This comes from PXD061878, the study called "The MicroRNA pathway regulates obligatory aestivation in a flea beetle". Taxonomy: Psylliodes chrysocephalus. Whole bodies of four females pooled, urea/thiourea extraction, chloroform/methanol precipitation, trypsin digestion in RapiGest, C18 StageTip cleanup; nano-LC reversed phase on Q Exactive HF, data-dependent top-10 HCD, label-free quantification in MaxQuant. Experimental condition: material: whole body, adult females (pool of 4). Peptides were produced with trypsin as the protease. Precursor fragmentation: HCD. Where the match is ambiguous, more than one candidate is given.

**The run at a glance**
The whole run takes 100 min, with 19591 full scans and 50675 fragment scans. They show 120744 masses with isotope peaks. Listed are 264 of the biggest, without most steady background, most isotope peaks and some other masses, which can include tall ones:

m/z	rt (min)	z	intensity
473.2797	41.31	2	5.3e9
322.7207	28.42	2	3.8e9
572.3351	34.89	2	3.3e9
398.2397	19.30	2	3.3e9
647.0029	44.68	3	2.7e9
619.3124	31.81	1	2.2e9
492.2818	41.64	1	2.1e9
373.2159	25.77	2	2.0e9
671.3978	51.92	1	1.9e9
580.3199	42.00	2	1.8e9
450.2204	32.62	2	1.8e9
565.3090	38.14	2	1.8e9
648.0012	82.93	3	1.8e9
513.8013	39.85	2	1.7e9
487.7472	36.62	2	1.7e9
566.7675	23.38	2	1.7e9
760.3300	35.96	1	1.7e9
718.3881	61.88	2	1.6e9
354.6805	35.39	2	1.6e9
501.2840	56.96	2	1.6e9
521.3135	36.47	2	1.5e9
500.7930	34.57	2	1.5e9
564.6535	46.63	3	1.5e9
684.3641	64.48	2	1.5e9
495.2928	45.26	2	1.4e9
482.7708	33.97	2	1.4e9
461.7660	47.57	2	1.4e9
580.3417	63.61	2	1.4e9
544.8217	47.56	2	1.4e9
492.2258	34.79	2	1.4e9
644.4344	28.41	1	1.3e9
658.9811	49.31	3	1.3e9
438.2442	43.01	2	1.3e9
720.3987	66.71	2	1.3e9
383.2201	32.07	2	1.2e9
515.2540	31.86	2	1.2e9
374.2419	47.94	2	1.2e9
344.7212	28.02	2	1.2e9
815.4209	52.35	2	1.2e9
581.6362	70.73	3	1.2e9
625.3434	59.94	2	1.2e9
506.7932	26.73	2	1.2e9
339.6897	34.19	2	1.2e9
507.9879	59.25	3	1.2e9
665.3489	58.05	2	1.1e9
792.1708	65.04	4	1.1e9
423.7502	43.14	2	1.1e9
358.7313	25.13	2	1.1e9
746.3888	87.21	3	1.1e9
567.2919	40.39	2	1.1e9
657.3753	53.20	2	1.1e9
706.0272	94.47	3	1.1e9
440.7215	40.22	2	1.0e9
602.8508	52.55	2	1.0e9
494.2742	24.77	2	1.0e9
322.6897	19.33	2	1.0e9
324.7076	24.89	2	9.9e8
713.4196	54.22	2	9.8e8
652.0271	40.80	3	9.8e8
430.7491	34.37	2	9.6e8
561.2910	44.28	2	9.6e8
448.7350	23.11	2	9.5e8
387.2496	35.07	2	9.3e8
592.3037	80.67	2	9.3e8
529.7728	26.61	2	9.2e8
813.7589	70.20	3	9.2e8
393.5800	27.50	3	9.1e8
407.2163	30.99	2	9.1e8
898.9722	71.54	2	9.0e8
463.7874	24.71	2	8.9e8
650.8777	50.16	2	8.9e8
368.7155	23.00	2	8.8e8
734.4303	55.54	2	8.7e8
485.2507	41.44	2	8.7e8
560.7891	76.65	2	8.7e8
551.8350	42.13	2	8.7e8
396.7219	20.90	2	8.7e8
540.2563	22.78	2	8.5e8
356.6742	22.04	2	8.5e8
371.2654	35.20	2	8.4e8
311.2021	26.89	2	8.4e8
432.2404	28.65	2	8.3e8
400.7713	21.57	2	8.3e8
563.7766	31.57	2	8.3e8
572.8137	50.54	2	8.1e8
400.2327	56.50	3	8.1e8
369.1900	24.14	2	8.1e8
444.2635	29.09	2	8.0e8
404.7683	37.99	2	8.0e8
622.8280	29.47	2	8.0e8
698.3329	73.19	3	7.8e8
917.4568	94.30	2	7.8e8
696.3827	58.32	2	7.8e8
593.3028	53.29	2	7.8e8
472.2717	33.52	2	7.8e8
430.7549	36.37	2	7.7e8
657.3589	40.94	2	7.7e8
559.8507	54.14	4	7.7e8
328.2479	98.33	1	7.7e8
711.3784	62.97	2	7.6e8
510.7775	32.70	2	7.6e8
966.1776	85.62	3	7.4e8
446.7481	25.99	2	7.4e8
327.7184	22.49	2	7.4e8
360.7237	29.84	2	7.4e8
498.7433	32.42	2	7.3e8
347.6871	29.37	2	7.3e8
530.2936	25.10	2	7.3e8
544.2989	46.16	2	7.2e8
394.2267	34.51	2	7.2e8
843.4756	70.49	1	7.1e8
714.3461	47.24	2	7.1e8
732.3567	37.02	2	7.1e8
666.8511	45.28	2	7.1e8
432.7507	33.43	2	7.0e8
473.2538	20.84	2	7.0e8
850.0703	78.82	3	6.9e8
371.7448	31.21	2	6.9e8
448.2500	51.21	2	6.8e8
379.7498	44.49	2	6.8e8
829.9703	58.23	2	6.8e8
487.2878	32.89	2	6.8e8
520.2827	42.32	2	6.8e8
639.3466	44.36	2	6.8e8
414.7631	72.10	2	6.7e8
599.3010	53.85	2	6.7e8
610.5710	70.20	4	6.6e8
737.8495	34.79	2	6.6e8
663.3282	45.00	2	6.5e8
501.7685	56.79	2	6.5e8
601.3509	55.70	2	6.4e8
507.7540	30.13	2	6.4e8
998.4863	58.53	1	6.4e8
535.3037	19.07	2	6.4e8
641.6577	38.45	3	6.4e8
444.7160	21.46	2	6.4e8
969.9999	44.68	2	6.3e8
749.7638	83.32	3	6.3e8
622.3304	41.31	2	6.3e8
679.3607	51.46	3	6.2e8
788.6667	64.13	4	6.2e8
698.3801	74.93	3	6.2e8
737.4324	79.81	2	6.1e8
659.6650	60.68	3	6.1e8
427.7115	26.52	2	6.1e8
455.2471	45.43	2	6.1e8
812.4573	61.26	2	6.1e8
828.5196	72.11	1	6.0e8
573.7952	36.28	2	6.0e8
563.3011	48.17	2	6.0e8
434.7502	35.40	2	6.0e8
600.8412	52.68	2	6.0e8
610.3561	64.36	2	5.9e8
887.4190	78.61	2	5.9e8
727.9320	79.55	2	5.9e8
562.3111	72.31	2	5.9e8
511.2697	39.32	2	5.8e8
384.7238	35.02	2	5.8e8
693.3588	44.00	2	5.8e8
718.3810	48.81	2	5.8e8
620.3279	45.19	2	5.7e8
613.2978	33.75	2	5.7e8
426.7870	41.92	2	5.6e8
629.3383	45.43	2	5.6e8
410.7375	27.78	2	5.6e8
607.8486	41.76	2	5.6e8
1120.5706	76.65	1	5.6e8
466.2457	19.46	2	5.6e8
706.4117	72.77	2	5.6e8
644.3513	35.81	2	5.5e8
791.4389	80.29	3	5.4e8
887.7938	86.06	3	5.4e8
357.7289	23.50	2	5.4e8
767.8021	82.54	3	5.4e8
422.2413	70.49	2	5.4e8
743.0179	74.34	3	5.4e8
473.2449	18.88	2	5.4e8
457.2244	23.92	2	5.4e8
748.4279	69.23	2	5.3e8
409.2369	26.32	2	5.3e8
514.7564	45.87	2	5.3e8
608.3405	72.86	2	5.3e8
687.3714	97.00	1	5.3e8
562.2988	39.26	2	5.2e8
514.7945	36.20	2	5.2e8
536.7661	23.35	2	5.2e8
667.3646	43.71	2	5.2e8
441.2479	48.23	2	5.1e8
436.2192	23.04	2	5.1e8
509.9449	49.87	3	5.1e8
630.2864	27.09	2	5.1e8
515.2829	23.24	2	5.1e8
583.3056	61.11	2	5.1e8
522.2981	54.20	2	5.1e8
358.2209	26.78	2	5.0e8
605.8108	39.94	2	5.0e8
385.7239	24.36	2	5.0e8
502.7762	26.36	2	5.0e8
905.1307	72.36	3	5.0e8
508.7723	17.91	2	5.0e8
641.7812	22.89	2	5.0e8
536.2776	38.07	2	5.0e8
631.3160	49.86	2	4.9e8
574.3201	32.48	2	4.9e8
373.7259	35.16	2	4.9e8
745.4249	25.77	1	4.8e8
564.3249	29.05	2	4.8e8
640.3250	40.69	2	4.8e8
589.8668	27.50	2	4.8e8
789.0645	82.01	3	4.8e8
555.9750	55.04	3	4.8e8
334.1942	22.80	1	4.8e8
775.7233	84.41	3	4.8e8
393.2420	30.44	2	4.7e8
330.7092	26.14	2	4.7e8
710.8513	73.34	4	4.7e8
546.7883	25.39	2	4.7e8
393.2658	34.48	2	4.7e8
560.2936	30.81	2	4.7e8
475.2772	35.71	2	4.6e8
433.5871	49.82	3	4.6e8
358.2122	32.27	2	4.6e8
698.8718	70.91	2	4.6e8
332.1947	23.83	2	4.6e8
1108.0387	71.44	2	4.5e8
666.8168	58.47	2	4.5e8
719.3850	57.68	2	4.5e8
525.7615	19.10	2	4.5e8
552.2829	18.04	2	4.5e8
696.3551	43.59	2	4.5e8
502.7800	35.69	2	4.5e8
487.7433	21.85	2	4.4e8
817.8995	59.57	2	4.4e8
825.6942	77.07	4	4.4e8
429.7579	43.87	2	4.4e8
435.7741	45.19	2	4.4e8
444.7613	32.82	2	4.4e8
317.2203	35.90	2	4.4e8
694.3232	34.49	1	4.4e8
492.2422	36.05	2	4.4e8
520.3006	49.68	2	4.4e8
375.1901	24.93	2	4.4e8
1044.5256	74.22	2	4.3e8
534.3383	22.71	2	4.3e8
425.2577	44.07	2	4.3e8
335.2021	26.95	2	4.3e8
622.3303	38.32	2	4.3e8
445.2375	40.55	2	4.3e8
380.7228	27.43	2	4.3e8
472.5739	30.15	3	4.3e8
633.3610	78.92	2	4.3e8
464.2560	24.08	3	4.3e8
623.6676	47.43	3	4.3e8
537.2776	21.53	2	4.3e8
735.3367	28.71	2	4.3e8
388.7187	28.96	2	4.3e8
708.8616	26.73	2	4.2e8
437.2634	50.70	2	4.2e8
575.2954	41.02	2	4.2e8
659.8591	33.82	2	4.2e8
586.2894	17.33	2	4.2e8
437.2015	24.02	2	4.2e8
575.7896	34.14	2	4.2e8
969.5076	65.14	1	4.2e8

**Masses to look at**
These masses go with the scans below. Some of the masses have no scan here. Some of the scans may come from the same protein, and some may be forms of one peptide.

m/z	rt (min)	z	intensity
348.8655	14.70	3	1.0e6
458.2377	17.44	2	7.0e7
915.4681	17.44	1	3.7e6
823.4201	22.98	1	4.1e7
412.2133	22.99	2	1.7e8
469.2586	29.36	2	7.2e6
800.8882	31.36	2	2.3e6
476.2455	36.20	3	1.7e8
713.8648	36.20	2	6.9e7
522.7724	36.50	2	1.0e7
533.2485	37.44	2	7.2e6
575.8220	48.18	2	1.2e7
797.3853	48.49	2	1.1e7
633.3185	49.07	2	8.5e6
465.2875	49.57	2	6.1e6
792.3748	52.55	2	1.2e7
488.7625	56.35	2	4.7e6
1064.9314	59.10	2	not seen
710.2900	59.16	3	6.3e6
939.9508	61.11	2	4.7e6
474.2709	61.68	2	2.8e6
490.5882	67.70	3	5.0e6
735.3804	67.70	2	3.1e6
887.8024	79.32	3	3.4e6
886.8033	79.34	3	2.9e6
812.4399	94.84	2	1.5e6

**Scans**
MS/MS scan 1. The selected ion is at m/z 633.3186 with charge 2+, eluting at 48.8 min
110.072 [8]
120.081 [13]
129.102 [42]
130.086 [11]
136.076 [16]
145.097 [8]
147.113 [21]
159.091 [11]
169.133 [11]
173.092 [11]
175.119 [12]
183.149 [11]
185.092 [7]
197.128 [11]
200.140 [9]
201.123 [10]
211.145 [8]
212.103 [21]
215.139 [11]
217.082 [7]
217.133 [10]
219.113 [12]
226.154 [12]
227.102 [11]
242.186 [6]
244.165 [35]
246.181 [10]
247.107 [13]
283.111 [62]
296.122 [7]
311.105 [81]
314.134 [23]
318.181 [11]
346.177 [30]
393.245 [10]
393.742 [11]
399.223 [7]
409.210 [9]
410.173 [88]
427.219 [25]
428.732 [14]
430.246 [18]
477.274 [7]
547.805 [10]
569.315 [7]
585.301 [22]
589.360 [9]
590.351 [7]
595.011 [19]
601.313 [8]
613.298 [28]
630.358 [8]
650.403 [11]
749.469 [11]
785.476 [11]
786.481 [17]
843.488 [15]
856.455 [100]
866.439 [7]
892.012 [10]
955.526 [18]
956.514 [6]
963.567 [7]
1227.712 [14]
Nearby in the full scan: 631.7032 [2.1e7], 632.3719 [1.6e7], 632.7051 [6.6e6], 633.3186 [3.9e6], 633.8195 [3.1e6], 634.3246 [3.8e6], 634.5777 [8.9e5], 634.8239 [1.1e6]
Matched peaks:
y1 147.113
y2 244.165
y3 430.246
y5 630.358
y7 856.455
y7 2+ 428.732
y8 955.526
b2 311.105
b3 410.173
y1-H2O 129.102
y1-NH3 130.086
y2-H2O 226.154
b2-CH4SO 247.107
b3-CH4SO 346.177
a2 283.111
p-CH4SO 2+ 601.313
VP-CO internal 169.133
VP internal 197.128
SL internal 201.123
ES internal 217.082
PE internal 227.102
PES-H2O internal 296.122
PES internal 314.134
PESL internal 427.219
PESLW internal 613.298
immonium Y 136.076
immonium W 159.091
Peptide: M[Oxidation]YVPESLWPK
Match confidence: 0.99
From: Multifunctional fusion protein (PSYICH_LOCUS15693, A0A9P0GGQ2)

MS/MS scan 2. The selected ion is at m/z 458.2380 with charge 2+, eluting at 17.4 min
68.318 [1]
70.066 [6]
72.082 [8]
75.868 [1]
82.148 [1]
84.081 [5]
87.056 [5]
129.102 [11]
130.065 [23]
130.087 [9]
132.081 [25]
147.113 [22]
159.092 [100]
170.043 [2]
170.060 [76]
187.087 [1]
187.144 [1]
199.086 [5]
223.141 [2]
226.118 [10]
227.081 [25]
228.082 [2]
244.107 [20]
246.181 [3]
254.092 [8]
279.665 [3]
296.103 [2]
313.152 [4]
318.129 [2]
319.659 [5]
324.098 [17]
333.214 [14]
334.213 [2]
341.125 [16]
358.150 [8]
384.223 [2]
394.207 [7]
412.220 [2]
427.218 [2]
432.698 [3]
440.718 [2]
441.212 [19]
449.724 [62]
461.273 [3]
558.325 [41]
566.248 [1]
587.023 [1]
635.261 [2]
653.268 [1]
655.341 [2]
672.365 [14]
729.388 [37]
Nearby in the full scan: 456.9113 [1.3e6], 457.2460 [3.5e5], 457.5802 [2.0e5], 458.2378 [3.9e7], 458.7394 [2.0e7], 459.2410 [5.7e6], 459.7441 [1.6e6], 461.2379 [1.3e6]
Matched peaks:
y1 147.113
y2 246.181
y3 333.214
y4 461.273
y5 558.325
y5 2+ 279.665
y6 672.365
y7 729.388
b2 244.107
b3 358.150
y1-H2O 129.102
y1-NH3 130.087
y6-NH3 655.341
b3-NH3 341.125
b6-NH3 653.268
p-NH3 2+ 449.724
PQ internal 226.118
PQS internal 313.152
PQSV internal 412.220
immonium P 70.066
immonium V 72.082
immonium K-NH3 84.081
immonium N 87.056
immonium W 159.092
Peptide: WGNPQSVK
Match confidence: 0.99
From: Multifunctional fusion protein (PSYICH_LOCUS15693, A0A9P0GGQ2)

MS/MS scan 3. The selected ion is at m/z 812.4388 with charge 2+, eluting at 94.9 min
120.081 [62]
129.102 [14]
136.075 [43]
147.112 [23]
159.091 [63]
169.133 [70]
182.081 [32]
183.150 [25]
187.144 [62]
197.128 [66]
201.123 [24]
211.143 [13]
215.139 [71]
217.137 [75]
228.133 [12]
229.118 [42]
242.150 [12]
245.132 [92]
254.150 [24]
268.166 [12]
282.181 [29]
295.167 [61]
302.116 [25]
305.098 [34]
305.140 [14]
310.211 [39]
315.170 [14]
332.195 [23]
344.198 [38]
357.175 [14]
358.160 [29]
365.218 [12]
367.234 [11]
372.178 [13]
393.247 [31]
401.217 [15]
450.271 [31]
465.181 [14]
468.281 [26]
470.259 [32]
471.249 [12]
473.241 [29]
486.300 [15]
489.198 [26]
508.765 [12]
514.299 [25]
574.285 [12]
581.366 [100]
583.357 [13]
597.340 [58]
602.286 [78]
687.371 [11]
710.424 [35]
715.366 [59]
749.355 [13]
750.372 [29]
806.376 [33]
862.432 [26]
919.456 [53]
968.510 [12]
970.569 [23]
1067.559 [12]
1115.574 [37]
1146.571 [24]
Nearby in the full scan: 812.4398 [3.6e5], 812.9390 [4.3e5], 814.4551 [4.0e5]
Matched peaks:
y1 182.081
y2 295.167
b2 245.132
b3 344.198
b4 473.241
b5 602.286
b6 715.366
b7 862.432
b8 919.456
b10 1115.574
a2 217.137
a5 574.285
a6 687.371
GPV internal 254.150
PVL internal 310.211
VEE internal 358.160
GPVL internal 367.234
EEI internal 372.178
FGPV internal 401.217
MVEE internal 489.198
immonium F 120.081
immonium Y 136.075
Peptide: IMVEEIFGPVLTIY
Match confidence: 0.99
From: Multifunctional fusion protein (PSYICH_LOCUS15693, A0A9P0GGQ2)

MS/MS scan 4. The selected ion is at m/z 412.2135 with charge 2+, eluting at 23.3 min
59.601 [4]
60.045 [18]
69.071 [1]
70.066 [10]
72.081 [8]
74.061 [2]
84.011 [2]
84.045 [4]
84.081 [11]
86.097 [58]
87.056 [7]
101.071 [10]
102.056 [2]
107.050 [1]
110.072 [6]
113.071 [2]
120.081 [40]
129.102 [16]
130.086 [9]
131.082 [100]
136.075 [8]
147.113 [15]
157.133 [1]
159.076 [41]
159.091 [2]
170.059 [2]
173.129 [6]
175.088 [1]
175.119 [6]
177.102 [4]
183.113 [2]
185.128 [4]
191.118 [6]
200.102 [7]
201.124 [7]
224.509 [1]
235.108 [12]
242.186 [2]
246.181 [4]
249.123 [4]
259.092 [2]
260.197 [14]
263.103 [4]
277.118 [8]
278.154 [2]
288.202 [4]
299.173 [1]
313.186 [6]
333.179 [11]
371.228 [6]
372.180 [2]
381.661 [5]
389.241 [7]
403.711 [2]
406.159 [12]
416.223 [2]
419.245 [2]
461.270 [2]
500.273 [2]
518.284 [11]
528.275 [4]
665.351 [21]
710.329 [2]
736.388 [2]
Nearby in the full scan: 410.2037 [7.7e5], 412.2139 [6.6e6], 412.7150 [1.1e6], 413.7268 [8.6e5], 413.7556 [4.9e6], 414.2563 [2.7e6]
Matched peaks:
y1 147.113
y2 260.197
y3 389.241
y4 518.284
y5 665.351
y5 2+ 333.179
y6 736.388
b2 159.076
y1-H2O 129.102
y1-NH3 130.086
y2-H2O 242.186
y3-H2O 371.228
y4-H2O 500.273
a1 60.045
a2 131.082
FE-CO internal 249.123
EE internal 259.092
FE internal 277.118
FEE internal 406.159
immonium E-H2O 84.045
immonium K-NH3 84.081
immonium L/I 86.097
immonium E 102.056
immonium F 120.081
Peptide: SAFEELK
Match confidence: 0.99
From: Multifunctional fusion protein (PSYICH_LOCUS15693, A0A9P0GGQ2)

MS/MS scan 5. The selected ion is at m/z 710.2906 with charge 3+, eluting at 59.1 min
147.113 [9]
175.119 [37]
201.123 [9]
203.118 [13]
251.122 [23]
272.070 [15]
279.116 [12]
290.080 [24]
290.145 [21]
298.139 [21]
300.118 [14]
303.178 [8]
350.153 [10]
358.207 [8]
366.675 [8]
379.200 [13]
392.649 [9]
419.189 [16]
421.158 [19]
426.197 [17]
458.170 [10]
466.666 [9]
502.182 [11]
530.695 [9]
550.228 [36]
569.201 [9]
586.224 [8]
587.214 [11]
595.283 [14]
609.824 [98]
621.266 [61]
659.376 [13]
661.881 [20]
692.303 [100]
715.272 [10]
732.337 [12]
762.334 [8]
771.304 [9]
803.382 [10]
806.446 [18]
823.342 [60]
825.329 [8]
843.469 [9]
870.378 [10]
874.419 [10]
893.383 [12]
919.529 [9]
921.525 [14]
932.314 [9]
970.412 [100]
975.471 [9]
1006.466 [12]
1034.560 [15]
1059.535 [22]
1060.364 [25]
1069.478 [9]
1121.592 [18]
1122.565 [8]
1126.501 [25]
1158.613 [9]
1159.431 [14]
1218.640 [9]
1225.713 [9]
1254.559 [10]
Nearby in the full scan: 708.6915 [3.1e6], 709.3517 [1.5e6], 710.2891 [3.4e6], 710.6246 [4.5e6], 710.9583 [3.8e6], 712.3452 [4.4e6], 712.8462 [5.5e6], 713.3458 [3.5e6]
Matched peaks:
y1 175.119
y2 290.145
y3 419.189
y4 550.228
y5 621.266
y6 692.303
y7 823.342
y8 970.412
y9 1069.478
y10 1126.501
y12 1254.559
b2 290.080
b4 458.170
b5 587.214
b6 715.272
b8 932.314
b2-H2O 272.070
b5-H2O 569.201
FM-CO internal 251.122
FM internal 279.116
PAE internal 298.139
FMA internal 350.153
PAEQ internal 426.197
PAEQC[Carbamidomethyl] internal 586.224
Peptide: EC[Carbamidomethyl]PAEQC[Carbamidomethyl]GAGVFMAAMEDR
Match confidence: 0.99
From: Ubiquitin-ribosomal protein eS31 fusion protein (PSYICH_LOCUS10367, A0A9P0D404)
Probably mixed in: SDPSDLSNLITMK, charge 2, m/z 710.85; its peaks: y1 147.113, b3 300.118, y3 379.200, y7 806.446, y8 919.529, y9 1034.560, y10 1121.592, y11 1218.640

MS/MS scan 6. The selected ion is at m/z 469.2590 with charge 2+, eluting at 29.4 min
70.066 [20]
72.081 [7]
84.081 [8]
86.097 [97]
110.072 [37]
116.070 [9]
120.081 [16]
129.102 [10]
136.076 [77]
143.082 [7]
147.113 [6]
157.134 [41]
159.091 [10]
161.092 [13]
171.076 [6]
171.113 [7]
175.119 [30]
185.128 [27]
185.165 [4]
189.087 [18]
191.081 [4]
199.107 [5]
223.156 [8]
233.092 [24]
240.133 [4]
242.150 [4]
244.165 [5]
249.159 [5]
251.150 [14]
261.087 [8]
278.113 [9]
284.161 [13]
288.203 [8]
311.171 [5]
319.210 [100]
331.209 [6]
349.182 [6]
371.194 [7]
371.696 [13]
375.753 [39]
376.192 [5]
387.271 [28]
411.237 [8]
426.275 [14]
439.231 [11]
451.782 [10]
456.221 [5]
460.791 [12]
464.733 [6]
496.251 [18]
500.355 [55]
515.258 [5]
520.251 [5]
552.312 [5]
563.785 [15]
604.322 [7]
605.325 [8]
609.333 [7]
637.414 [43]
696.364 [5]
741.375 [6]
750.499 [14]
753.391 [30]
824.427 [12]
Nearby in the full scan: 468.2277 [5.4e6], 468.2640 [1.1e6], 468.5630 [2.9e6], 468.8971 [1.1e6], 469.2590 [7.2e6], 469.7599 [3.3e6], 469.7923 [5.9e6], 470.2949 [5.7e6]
Matched peaks:
y1 175.119
y3 349.182
y4 496.251
y5 609.333
y6 696.364
y7 753.391
y8 824.427
b2 185.128
b3 242.150
b4-H2O 311.171
a2 157.134
immonium L/I 86.097
immonium F 120.081
Peptide: LAGSIFSSR
Match confidence: 0.99
From: Uncharacterized protein (PSYICH_LOCUS576, A0A9P0CCF4)

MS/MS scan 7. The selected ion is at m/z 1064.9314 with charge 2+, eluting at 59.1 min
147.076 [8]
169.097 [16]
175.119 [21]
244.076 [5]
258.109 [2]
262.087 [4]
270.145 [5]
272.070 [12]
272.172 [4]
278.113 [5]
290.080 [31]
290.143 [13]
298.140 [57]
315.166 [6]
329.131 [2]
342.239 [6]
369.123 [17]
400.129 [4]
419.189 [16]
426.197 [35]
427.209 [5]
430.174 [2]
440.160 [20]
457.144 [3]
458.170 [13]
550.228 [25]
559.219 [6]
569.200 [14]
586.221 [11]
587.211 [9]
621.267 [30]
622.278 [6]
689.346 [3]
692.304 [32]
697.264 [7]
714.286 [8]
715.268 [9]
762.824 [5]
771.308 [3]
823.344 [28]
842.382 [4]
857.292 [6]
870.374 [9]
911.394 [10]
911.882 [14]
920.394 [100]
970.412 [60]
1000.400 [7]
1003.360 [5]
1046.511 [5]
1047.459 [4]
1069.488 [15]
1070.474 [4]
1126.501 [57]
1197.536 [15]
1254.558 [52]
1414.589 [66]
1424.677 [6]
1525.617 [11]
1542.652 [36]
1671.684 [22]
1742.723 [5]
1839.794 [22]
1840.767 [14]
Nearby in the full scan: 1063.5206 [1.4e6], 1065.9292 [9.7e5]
Same neutral mass as scan 5, in a different charge state and at about the same time. The peaks in common include scan 5's y4, y5, y6, y7, y8, y9, y10 and y12.
Matched peaks:
y1 175.119
y2 290.143
y3 419.189
y4 550.228
y5 621.267
y6 692.304
y7 823.344
y8 970.412
y9 1069.488
y10 1126.501
y11 1197.536
y12 1254.558
y13 1414.589
y14 1542.652
y15 1671.684
y16 1742.723
y17 1839.794
y17 2+ 920.394
y18 2+ 1000.400
b2 290.080
b4 458.170
b5 587.211
b6 715.268
b9 1003.360
y14-NH3 1525.617
y14-H2O 2+ 762.824
y17-H2O 2+ 911.394
y17-NH3 2+ 911.882
b2-H2O 272.070
b3-H2O 369.123
b4-H2O 440.160
b5-H2O 569.200
b6-H2O 697.264
b7-H2O 857.292
a2 262.087
a4 430.174
a5 559.219
PA internal 169.097
EQ internal 258.109
PAE internal 298.140
PAEQ internal 426.197
Peptide: EC[Carbamidomethyl]PAEQC[Carbamidomethyl]GAGVFMAAMEDR
Match confidence: 0.99
From: Ubiquitin-ribosomal protein eS31 fusion protein (PSYICH_LOCUS10367, A0A9P0D404)

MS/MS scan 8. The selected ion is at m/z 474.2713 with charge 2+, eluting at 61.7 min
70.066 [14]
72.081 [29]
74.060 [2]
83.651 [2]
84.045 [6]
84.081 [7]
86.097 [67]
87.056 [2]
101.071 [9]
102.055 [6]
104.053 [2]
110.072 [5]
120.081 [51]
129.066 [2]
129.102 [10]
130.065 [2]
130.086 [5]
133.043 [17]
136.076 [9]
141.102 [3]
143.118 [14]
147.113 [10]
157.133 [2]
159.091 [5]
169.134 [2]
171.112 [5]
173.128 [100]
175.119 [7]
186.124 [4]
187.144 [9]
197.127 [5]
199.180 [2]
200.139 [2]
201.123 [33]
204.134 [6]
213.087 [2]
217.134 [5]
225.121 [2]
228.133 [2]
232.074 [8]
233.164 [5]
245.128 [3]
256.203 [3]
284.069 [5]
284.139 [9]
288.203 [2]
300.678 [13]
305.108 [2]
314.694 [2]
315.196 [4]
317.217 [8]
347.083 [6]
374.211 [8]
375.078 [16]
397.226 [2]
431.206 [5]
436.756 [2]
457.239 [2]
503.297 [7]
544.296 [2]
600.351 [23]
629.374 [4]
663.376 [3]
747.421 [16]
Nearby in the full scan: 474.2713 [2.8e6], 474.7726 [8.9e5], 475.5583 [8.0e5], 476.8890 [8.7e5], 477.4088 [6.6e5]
Matched peaks:
y1 147.113
y2 204.134
y3 317.217
y4 503.297
y5 600.351
y5 2+ 300.678
y6 747.421
y6 2+ 374.211
b2 201.123
y1-H2O 129.102
y1-NH3 130.086
y2-H2O 186.124
a2 173.128
IG-CO internal 143.118
IG internal 171.112
FP-CO internal 217.134
FP internal 245.128
PW internal 284.139
PWI internal 397.226
FPW internal 431.206
immonium P 70.066
immonium K-NH3 84.081
immonium L/I 86.097
immonium F 120.081
immonium W 159.091
Peptide: SIFPWIGK
Match confidence: 0.99
From: chitin synthase (PSYICH_LOCUS5261, A0A9P0CM95)

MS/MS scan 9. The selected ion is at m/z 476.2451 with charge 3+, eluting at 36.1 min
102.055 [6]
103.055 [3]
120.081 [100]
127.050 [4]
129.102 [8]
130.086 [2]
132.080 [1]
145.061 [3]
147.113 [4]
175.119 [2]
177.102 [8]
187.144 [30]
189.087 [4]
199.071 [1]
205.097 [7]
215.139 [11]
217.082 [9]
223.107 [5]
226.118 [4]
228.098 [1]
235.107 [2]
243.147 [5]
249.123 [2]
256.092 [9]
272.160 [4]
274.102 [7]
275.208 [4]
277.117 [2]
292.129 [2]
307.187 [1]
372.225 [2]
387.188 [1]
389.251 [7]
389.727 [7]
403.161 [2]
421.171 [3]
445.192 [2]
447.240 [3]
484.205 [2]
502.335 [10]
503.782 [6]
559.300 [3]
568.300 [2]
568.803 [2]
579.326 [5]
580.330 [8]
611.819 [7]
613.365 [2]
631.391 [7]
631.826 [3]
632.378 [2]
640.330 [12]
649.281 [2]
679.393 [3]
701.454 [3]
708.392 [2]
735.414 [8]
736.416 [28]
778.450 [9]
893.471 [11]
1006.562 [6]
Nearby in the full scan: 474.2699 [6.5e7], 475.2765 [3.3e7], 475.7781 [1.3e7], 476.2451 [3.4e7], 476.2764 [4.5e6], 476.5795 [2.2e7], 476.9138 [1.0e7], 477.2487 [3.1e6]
Matched peaks:
y1 147.113
y2 275.208
y3 389.251
y4 502.335
y6 778.450
y6 2+ 389.727
y7 893.471
y7 2+ 447.240
y8 1006.562
y8 2+ 503.782
y9 2+ 568.300
y10 2+ 611.819
y11 2+ 640.330
b2 205.097
b3 292.129
b4 421.171
b6 649.281
y1-H2O 129.102
y1-NH3 130.086
y3-NH3 372.225
y5-H2O 613.365
y5-H2O 2+ 307.187
y9-H2O 2+ 559.300
b4-H2O 403.161
a2 177.102
GS-H2O internal 127.050
GS internal 145.061
SE-CO internal 189.087
SE-H2O internal 199.071
SE internal 217.082
NK internal 243.147
FE-CO internal 249.123
GSE-H2O internal 256.092
GSE internal 274.102
FE internal 277.117
GSEL internal 387.188
SELD internal 445.192
immonium E 102.055
immonium F 120.081
y9 2+ M+1 568.803
Peptide: FGSELDFEINKK
Match confidence: 0.75

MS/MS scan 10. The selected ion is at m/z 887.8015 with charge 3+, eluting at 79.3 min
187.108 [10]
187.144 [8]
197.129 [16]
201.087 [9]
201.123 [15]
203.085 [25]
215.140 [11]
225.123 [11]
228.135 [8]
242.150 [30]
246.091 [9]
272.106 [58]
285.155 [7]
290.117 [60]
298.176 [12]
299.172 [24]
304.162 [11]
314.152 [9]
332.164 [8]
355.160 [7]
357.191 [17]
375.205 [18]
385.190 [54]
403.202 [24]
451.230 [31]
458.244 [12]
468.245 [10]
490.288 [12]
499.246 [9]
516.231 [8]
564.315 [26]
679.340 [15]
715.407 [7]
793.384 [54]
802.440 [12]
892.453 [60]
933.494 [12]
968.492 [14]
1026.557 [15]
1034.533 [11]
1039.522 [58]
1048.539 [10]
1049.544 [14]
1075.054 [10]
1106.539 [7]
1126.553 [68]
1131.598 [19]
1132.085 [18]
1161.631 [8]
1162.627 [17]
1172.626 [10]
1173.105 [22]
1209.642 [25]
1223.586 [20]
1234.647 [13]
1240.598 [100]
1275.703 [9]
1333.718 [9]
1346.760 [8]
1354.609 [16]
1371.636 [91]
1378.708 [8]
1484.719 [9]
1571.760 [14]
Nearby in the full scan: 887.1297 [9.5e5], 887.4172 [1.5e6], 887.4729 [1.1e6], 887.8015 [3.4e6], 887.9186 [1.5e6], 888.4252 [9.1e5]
Matched peaks:
y4 490.288
y8 1026.557
y18 2+ 1075.054
y19 2+ 1131.598
y21 2+ 1209.642
b2 242.150
b3 299.172
y20-NH3 2+ 1172.626
b2-NH3 225.123
Peptide: IQGVLN[Deamidated]VVSEELHDVPLYYTLEK picked at isotope +2
Match confidence: 0.45
From: tRNA (guanine(26)-N(2))-dimethyltransferase (PSYICH_LOCUS10563, A0A9P0CXE1), if the peptide is right

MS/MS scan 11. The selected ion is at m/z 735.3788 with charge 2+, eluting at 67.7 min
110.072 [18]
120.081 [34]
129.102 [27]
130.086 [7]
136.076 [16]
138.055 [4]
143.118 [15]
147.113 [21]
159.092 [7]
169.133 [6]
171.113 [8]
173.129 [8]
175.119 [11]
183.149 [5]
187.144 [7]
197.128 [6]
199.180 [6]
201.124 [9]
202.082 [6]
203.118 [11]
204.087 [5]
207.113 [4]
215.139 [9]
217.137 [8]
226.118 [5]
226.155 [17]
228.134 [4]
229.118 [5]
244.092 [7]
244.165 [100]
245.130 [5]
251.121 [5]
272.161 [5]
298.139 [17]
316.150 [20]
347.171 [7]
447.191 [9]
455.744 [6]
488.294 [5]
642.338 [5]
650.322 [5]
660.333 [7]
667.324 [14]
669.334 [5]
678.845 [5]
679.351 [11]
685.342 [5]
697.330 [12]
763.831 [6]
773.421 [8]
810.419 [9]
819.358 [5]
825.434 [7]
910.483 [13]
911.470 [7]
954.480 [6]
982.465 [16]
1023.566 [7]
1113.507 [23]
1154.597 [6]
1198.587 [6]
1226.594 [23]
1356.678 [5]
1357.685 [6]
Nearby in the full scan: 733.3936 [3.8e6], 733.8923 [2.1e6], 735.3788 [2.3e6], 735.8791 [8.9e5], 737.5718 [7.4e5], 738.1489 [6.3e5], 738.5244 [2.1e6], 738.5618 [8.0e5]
Matched peaks:
y1 147.113
y2 244.165
y4 488.294
y6 660.333
y7 773.421
y8 910.483
y8 2+ 455.744
y9 1023.566
y10 1154.597
b3 316.150
b4 447.191
b6 697.330
b7 810.419
b9 982.465
b10 1113.507
b11 1226.594
y1-H2O 129.102
y1-NH3 130.086
y2-H2O 226.155
b3-H2O 298.139
a6 669.334
LG-CO internal 143.118
LG internal 171.113
SL-CO internal 173.129
SL internal 201.124
LM-CO internal 217.137
LM internal 245.130
immonium H 110.072
Peptide: DSLMLHLGDMIPK
Match confidence: 0.99
From: Signal recognition particle 19 kDa protein (PSYICH_LOCUS12525, A0A9P0GEE2)

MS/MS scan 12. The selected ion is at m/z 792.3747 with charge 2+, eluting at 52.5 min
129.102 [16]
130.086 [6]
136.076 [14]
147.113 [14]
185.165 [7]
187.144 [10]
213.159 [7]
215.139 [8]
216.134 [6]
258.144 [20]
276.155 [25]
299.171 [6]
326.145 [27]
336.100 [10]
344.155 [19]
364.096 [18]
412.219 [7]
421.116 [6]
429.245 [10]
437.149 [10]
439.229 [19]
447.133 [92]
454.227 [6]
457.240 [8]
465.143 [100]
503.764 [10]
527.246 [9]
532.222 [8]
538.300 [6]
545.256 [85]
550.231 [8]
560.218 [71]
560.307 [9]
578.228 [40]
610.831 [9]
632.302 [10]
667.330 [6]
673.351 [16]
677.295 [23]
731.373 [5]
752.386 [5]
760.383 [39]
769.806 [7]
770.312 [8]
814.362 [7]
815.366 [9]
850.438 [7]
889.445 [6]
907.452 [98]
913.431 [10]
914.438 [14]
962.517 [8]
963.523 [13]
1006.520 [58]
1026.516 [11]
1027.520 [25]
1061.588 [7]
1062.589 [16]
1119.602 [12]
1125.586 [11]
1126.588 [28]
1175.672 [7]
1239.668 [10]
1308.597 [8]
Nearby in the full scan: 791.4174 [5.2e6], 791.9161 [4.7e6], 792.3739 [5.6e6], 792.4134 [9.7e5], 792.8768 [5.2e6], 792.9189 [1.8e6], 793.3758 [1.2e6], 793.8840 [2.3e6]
Matched peaks:
y1 147.113
y2 276.155
y5 545.256
y6 673.351
y7 760.383
y8 907.452
y8 2+ 454.227
y9 1006.520
y9 2+ 503.764
y10 1119.602
y10 2+ 560.307
y11 2+ 610.831
b3 364.096
b4 465.143
b5 578.228
b6 677.295
b12 1308.597
y1-H2O 129.102
y1-NH3 130.086
y2-H2O 258.144
y5-H2O 527.246
y8-H2O 889.445
b4-H2O 447.133
b5-H2O 560.218
a3 336.100
a4 437.149
a5 550.231
LV-CO internal 185.165
TL-CO internal 187.144
LV internal 213.159
TL internal 215.139
SK internal 216.134
immonium Y 136.076
Peptide: C[Pyro-carbamidomethyl]GYTLVFSKPGDEK
Match confidence: 0.70
From: Ubiquitin-ribosomal protein eS31 fusion protein (PSYICH_LOCUS10367, A0A9P0D404), if the peptide is right

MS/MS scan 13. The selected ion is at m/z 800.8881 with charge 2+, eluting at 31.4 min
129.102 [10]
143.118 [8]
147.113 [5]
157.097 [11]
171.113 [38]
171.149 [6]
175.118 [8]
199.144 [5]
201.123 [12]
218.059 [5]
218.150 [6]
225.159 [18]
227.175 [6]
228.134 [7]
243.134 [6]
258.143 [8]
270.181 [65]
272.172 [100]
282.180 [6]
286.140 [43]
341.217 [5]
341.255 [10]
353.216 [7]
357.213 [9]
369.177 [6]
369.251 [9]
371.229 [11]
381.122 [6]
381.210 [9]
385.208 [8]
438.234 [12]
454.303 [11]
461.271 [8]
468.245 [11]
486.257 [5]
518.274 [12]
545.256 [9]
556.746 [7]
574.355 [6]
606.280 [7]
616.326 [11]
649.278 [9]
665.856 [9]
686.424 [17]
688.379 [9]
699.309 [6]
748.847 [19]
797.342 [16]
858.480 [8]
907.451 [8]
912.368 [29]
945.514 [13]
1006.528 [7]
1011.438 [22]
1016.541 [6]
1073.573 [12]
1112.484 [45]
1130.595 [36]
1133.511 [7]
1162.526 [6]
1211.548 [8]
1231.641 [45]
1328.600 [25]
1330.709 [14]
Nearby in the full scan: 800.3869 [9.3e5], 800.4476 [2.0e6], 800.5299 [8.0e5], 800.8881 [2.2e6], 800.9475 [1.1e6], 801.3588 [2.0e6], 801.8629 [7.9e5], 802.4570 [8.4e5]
Matched peaks:
y1 147.113
y5 545.256
y8 907.451
y9 1006.528
b2 218.059
b3 381.122
y1-H2O 129.102
y2-H2O 258.143
Peptide: C[Carbamidomethyl]GYTLVFSKPGDEK
Match confidence: 0.90
From: Ubiquitin-ribosomal protein eS31 fusion protein (PSYICH_LOCUS10367, A0A9P0D404)

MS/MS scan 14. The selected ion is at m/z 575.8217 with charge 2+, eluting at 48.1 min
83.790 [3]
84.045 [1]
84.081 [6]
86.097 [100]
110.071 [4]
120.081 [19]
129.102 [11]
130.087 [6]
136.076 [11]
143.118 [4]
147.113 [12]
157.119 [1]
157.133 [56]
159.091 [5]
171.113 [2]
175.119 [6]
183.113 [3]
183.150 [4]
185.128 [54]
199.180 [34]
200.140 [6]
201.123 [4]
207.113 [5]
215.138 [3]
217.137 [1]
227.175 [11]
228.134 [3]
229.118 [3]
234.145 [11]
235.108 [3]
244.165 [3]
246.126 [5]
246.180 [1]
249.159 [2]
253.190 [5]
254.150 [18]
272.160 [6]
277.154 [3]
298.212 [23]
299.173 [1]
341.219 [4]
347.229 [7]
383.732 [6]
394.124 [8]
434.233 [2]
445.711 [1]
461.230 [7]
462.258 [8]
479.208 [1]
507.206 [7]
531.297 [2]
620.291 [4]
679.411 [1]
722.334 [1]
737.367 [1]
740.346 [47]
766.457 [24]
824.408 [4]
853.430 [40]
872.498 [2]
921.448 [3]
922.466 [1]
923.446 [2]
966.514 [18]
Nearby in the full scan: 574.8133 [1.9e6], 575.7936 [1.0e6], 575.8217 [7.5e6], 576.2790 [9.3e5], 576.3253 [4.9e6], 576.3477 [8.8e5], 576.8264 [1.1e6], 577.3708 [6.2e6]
Matched peaks: no assignments
Peptide: none found

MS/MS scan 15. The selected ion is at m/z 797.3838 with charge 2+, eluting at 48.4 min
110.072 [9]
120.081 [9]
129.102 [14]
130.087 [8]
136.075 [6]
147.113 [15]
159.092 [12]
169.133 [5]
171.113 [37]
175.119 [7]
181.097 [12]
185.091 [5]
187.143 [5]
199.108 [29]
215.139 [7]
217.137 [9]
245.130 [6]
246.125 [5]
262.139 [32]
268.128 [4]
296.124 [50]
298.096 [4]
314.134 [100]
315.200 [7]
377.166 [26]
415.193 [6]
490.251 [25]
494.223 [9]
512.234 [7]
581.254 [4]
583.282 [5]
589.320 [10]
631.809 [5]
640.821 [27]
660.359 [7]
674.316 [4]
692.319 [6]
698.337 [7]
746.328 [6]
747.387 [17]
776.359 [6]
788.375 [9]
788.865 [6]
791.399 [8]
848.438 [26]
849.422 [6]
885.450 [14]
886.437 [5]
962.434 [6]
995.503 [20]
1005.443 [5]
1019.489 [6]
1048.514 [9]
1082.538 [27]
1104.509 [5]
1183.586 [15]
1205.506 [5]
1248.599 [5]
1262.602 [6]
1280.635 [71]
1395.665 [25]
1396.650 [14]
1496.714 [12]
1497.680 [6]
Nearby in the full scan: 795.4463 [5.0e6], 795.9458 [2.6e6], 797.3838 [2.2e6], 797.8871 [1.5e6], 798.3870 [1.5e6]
Matched peaks:
y1 147.113
y2 262.139
y3 377.166
y4 490.251
y5 589.320
y6 660.359
y7 747.387
y8 848.438
y9 995.503
y10 1082.538
y11 1183.586
y12 1280.635
y12 2+ 640.821
y13 1395.665
y13 2+ 698.337
y14 1496.714
b2 199.108
b3 314.134
b5 512.234
b7 746.328
b10 1005.443
y1-H2O 129.102
y1-NH3 130.087
b2-H2O 181.097
b3-H2O 296.124
b5-H2O 494.223
b6-H2O 581.254
a2 171.113
p-H2O 2+ 788.375
p-NH3 2+ 788.865
immonium F 120.081
Peptide: PTDPTSFTSAVIDDK
Match confidence: 0.99
From: Multifunctional fusion protein (PSYICH_LOCUS15693, A0A9P0GGQ2)

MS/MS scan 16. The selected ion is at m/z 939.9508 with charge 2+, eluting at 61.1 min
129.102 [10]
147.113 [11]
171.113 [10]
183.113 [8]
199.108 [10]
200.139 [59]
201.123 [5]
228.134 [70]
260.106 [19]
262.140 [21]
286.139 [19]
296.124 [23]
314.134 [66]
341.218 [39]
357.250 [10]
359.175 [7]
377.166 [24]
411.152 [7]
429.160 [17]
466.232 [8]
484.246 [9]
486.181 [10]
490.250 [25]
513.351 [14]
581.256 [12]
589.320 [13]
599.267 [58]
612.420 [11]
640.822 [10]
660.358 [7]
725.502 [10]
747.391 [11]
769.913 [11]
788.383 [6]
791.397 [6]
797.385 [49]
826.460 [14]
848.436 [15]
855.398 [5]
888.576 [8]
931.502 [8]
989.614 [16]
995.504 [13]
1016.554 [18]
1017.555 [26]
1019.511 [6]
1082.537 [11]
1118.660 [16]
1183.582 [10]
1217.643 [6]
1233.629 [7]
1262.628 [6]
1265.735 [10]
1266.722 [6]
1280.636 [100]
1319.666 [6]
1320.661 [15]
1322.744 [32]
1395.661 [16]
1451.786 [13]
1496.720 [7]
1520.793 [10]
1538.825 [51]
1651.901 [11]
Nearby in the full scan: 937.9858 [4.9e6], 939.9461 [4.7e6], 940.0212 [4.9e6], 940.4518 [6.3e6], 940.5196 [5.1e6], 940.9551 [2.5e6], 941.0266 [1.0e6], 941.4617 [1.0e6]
Compared with scan 15, this peptide measures about 285.13 Da heavier. Shared peaks include scan 15's y8, y9, y10, y11, y12, y12 2+, y13 and y14. Moved by the same mass: scan 15's b3 to 599.267 (b6 here).
Matched peaks:
y1 147.113
y2 262.140
y3 377.166
y4 490.250
y5 589.320
y6 660.358
y7 747.391
y8 848.436
y9 995.504
y10 1082.537
y11 1183.582
y12 1280.636
y12 2+ 640.822
y13 1395.661
y14 1496.720
y15 2+ 797.385
b2 171.113
b3 286.139
b6 599.267
y1-H2O 129.102
y12-H2O 1262.628
y15-H2O 2+ 788.383
b5-H2O 466.232
b6-H2O 581.256
PT internal 199.108
DPT-H2O internal 296.124
DPT internal 314.134
DPTD internal 429.160
Peptide: IGDPTDPTSFTSAVIDDK
Match confidence: 0.99
From: Multifunctional fusion protein (PSYICH_LOCUS15693, A0A9P0GGQ2)
Probably mixed in: NLISEGFETYIVRPIK, charge 2, m/z 940.02; its peaks: b2 228.134, b3 341.218, y3 357.250, y4 513.351, y5 612.420, y6 725.502, y8 989.614, y9 1118.660, y11 1322.744, y12 1451.786, y13 1538.825, y14 1651.901

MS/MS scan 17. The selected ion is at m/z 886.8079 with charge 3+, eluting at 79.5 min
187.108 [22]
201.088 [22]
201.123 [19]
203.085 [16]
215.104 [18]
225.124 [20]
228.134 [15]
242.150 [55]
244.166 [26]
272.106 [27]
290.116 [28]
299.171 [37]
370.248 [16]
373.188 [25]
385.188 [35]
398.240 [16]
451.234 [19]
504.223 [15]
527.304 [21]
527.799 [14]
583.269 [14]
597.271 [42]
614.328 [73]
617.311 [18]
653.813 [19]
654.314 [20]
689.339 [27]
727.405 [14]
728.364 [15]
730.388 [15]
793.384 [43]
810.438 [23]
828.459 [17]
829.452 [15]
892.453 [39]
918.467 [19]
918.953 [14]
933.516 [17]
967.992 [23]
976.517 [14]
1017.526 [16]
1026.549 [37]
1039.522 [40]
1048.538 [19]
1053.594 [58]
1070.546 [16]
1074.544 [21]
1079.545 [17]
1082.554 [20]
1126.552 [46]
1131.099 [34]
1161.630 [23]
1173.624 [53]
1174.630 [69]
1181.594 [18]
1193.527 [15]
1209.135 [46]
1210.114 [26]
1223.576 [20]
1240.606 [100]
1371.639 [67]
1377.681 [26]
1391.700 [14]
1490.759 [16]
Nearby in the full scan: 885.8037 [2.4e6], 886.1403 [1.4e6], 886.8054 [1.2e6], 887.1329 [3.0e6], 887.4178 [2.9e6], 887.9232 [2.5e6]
Matched peaks:
y8 1026.549
y15 2+ 918.467
y16 2+ 967.992
y17 2+ 1017.526
y18 2+ 1074.544
y19 2+ 1131.099
y21 2+ 1209.135
b2 242.150
b3 299.171
b4 398.240
b2-NH3 225.124
Peptide: IQGVLNVVSEELHDVPLYYTLEK
Match confidence: 0.90
From: tRNA (guanine(26)-N(2))-dimethyltransferase (PSYICH_LOCUS10563, A0A9P0CXE1)

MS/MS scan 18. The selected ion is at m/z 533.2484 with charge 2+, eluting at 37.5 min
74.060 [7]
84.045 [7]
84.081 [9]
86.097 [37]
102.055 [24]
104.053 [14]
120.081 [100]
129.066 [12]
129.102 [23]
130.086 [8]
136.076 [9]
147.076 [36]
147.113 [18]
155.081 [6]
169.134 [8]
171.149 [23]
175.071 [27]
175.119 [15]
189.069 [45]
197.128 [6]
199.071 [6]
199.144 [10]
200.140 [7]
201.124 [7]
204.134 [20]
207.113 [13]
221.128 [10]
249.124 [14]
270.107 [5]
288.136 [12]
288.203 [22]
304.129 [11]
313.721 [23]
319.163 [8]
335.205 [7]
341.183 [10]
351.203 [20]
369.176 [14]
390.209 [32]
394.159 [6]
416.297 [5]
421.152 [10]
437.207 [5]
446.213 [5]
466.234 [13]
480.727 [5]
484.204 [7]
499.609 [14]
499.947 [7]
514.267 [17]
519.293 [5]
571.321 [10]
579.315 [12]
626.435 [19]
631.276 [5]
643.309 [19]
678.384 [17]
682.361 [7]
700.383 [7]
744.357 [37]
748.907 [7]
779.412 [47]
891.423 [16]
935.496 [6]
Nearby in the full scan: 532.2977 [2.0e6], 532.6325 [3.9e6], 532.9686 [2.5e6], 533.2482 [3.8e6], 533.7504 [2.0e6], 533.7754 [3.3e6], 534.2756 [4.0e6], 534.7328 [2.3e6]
Matched peaks:
y1 147.113
y2 204.134
y3 351.203
y4 514.267
y5 643.309
y6 744.357
y7 891.423
y7 2+ 446.213
b2 175.071
y1-H2O 129.102
y1-NH3 130.086
y4-NH3 2+ 249.124
y7-H2O 2+ 437.207
y8-H2O 2+ 480.727
b3-H2O 304.129
a2 147.076
TEY internal 394.159
immonium T 74.060
immonium E-H2O 84.045
immonium K-NH3 84.081
immonium E 102.055
immonium F 120.081
immonium Y 136.076
Peptide: SSFTEYFGK
Match confidence: 0.99
From: Uncharacterized protein (PSYICH_LOCUS576, A0A9P0CCF4)
Probably mixed in: MGVPYC[Carbamidomethyl]IVK, charge 2, m/z 533.78; its peaks: b2 189.069, b3 288.136, y4 519.293, y5 682.361, y6 779.412, y8 935.496

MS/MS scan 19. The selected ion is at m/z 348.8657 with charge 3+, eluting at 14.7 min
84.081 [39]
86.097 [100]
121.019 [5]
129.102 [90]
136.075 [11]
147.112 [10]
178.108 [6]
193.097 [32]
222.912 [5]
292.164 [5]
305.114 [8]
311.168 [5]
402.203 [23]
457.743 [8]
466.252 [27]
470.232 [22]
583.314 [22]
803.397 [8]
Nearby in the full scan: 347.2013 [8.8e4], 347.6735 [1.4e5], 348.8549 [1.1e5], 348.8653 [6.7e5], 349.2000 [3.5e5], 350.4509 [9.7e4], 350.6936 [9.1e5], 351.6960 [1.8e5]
Matched peaks:
y1 147.112
y3 2+ 178.108
y4 470.232
y5 583.314
y5 2+ 292.164
y7 803.397
y7 2+ 402.203
y8 2+ 466.252
y8 3+ 311.168
y1-H2O 129.102
y8-NH3 2+ 457.743
immonium K-NH3 84.081
immonium L/I 86.097
immonium Y 136.075
Peptide: IKGYIDHAK
Match confidence: 0.99
From: Multifunctional fusion protein (PSYICH_LOCUS15693, A0A9P0GGQ2)

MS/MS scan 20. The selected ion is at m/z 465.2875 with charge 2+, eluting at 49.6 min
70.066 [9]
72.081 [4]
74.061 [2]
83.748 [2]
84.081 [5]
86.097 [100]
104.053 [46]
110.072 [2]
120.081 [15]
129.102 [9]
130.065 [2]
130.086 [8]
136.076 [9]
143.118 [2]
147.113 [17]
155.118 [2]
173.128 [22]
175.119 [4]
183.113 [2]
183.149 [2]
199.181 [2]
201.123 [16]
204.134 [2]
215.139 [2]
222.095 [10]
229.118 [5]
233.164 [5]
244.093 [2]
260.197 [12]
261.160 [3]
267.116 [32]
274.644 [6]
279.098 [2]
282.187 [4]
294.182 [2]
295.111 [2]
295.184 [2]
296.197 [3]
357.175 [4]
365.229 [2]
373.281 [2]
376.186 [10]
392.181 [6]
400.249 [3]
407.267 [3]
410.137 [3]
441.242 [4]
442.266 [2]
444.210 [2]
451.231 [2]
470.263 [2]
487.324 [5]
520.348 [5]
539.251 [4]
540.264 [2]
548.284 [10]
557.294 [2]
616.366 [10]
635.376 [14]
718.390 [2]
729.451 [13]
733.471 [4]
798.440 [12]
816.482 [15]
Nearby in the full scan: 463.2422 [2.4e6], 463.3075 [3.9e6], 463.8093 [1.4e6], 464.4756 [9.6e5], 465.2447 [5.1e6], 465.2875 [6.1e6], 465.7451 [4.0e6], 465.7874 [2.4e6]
Matched peaks:
y1 147.113
y2 260.197
y3 373.281
y4 487.324
y5 616.366
y6 729.451
y6 2+ 365.229
y7 816.482
b2 201.123
b5 557.294
y1-H2O 129.102
y1-NH3 130.086
b2-H2O 183.113
b3-H2O 296.197
b5-NH3 540.264
a2 173.128
EN internal 244.093
IEN internal 357.175
SIEN internal 444.210
IENI internal 470.263
immonium K-NH3 84.081
immonium L/I 86.097
Peptide: LSIENILK
Match confidence: 0.95
From: Uncharacterized protein (PSYICH_LOCUS576, A0A9P0CCF4)
Probably mixed in: MYDLFIK, charge 2, m/z 465.24; its peaks: b2 295.111, y3 407.267, b3 410.137, y4 520.348, y5 635.376, y6 798.440

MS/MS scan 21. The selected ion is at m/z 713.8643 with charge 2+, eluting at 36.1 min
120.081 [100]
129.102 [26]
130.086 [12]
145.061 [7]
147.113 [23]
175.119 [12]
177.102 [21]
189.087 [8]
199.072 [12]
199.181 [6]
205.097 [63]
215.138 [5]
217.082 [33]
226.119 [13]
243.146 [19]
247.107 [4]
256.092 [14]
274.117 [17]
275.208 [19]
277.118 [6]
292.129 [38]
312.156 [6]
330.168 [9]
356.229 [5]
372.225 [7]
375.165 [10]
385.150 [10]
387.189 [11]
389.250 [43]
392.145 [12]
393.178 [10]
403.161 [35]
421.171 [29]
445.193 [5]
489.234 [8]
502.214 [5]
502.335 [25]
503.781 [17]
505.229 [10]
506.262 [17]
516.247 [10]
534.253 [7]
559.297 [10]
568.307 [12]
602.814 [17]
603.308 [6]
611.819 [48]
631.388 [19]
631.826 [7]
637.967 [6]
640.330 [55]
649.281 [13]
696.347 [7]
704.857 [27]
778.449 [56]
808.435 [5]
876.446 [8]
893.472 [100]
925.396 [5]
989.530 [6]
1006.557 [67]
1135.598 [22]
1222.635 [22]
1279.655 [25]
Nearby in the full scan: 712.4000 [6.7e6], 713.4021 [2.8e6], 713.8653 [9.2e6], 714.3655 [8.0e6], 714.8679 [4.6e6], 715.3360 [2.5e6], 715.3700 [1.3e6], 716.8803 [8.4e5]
Matched peaks:
y1 147.113
y2 275.208
y3 389.250
y4 502.335
y6 778.449
y7 893.472
y8 1006.557
y8 2+ 503.781
y9 1135.598
y9 2+ 568.307
y10 1222.635
y10 2+ 611.819
y11 1279.655
y11 2+ 640.330
b2 205.097
b3 292.129
b4 421.171
b5 534.253
b6 649.281
b8 925.396
y1-H2O 129.102
y1-NH3 130.086
y3-NH3 372.225
y7-NH3 876.446
y8-NH3 989.530
y9-H2O 2+ 559.297
y10-H2O 2+ 602.814
y10-NH3 2+ 603.308
b3-H2O 274.117
b4-H2O 403.161
b5-H2O 516.247
a2 177.102
a4 393.178
a5 506.262
p-H2O 2+ 704.857
GS internal 145.061
SE-CO internal 189.087
SE-H2O internal 199.072
SE internal 217.082
NK internal 243.146
FE internal 277.118
SEL-H2O internal 312.156
SEL internal 330.168
INK internal 356.229
GSEL internal 387.189
DFE internal 392.145
SELD internal 445.193
ELDF internal 505.229
immonium F 120.081
Peptide: FGSELDFEINKK
Match confidence: 0.75

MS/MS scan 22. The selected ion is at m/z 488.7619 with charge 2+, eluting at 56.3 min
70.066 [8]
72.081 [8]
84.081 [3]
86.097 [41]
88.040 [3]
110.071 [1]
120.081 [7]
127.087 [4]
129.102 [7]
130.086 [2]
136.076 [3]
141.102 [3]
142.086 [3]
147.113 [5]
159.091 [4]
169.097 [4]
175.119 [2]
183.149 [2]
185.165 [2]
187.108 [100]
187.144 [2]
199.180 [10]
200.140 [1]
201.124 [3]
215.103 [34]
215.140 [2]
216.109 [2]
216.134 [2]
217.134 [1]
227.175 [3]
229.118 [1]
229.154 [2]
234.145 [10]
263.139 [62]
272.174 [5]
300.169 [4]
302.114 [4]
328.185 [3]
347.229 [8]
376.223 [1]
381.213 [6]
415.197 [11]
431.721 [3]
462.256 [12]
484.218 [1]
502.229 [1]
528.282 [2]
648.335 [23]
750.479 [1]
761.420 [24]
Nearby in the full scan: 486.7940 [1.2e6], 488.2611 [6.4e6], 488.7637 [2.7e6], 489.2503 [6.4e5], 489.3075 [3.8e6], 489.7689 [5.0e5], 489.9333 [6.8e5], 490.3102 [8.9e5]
Matched peaks:
y1 147.113
y2 234.145
y3 347.229
y4 462.256
y5 648.335
y6 761.420
y6 2+ 381.213
b2 215.103
b3 328.185
y1-H2O 129.102
y1-NH3 130.086
y2-H2O 216.134
a1 88.040
a2 187.108
LS internal 201.124
DL internal 229.118
LW-CO internal 272.174
LW internal 300.169
WD internal 302.114
LWD internal 415.197
WDLS internal 502.229
LWDL internal 528.282
immonium V 72.081
immonium K-NH3 84.081
immonium L/I 86.097
immonium W 159.091
b2 M+1 216.109
Peptide: DVLWDLSK picked at isotope +1
Match confidence: 0.99
From: Uncharacterized protein (PSYICH_LOCUS576, A0A9P0CCF4)

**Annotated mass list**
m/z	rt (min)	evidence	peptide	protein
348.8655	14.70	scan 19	IKGYIDHAK	Multifunctional fusion protein (A0A9P0GGQ2)
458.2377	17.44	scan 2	WGNPQSVK	Multifunctional fusion protein (A0A9P0GGQ2)
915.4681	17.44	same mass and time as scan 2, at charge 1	WGNPQSVK	Multifunctional fusion protein (A0A9P0GGQ2)
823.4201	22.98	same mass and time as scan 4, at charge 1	SAFEELK	Multifunctional fusion protein (A0A9P0GGQ2)
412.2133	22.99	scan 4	SAFEELK	Multifunctional fusion protein (A0A9P0GGQ2)
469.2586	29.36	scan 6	LAGSIFSSR	Uncharacterized protein (A0A9P0CCF4)
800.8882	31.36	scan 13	C[Carbamidomethyl]GYTLVFSKPGDEK	Ubiquitin-ribosomal protein eS31 fusion protein (A0A9P0D404)
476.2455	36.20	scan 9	FGSELDFEINKK (uncertain)	-
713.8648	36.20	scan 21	FGSELDFEINKK (uncertain)	-
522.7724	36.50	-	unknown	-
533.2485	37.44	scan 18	SSFTEYFGK	Uncharacterized protein (A0A9P0CCF4)
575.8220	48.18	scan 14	unknown	-
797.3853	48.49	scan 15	PTDPTSFTSAVIDDK	Multifunctional fusion protein (A0A9P0GGQ2)
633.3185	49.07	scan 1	M[Oxidation]YVPESLWPK	Multifunctional fusion protein (A0A9P0GGQ2)
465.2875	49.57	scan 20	LSIENILK	Uncharacterized protein (A0A9P0CCF4)
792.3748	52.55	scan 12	C[Pyro-carbamidomethyl]GYTLVFSKPGDEK (uncertain)	Ubiquitin-ribosomal protein eS31 fusion protein (A0A9P0D404), if the peptide is right
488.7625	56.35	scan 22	DVLWDLSK picked at isotope +1	Uncharacterized protein (A0A9P0CCF4)
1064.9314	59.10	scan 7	EC[Carbamidomethyl]PAEQC[Carbamidomethyl]GAGVFMAAMEDR	Ubiquitin-ribosomal protein eS31 fusion protein (A0A9P0D404)
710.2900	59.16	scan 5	EC[Carbamidomethyl]PAEQC[Carbamidomethyl]GAGVFMAAMEDR	Ubiquitin-ribosomal protein eS31 fusion protein (A0A9P0D404)
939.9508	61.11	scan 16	IGDPTDPTSFTSAVIDDK	Multifunctional fusion protein (A0A9P0GGQ2)
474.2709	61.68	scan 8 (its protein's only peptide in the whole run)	SIFPWIGK	chitin synthase (A0A9P0CM95) (rests on one peptide)
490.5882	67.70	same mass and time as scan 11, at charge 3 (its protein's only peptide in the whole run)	DSLMLHLGDMIPK	Signal recognition particle 19 kDa protein (A0A9P0GEE2) (rests on one peptide)
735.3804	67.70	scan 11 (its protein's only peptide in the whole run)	DSLMLHLGDMIPK	Signal recognition particle 19 kDa protein (A0A9P0GEE2) (rests on one peptide)
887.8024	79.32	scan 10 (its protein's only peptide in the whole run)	IQGVLN[Deamidated]VVSEELHDVPLYYTLEK picked at isotope +2 (only a guess)	tRNA (guanine(26)-N(2))-dimethyltransferase (A0A9P0CXE1), if the peptide is right (rests on one peptide)
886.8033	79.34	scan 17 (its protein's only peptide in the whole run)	IQGVLNVVSEELHDVPLYYTLEK	tRNA (guanine(26)-N(2))-dimethyltransferase (A0A9P0CXE1) (rests on one peptide)
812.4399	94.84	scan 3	IMVEEIFGPVLTIY	Multifunctional fusion protein (A0A9P0GGQ2)

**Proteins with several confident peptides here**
- Scans 1, 2, 3, 4, 15, 16 and 19: 7 peptides of Multifunctional fusion protein (PSYICH_LOCUS15693, A0A9P0GGQ2). These scans cover residues 359-368, 382-399, 404-412, 447-460, 496-502 and 545-552 of its 568 residues.
- Scans 5, 7 and 13: 2 peptides of Ubiquitin-ribosomal protein eS31 fusion protein (PSYICH_LOCUS10367, A0A9P0D404). These scans cover residues 120-138 and 144-157 of its 157 residues. Scan 12 may belong here too.
- Scans 6, 18, 20 and 22: 4 peptides of Uncharacterized protein (PSYICH_LOCUS576, A0A9P0CCF4). These scans cover residues 237-261 and 389-397 of its 867 residues.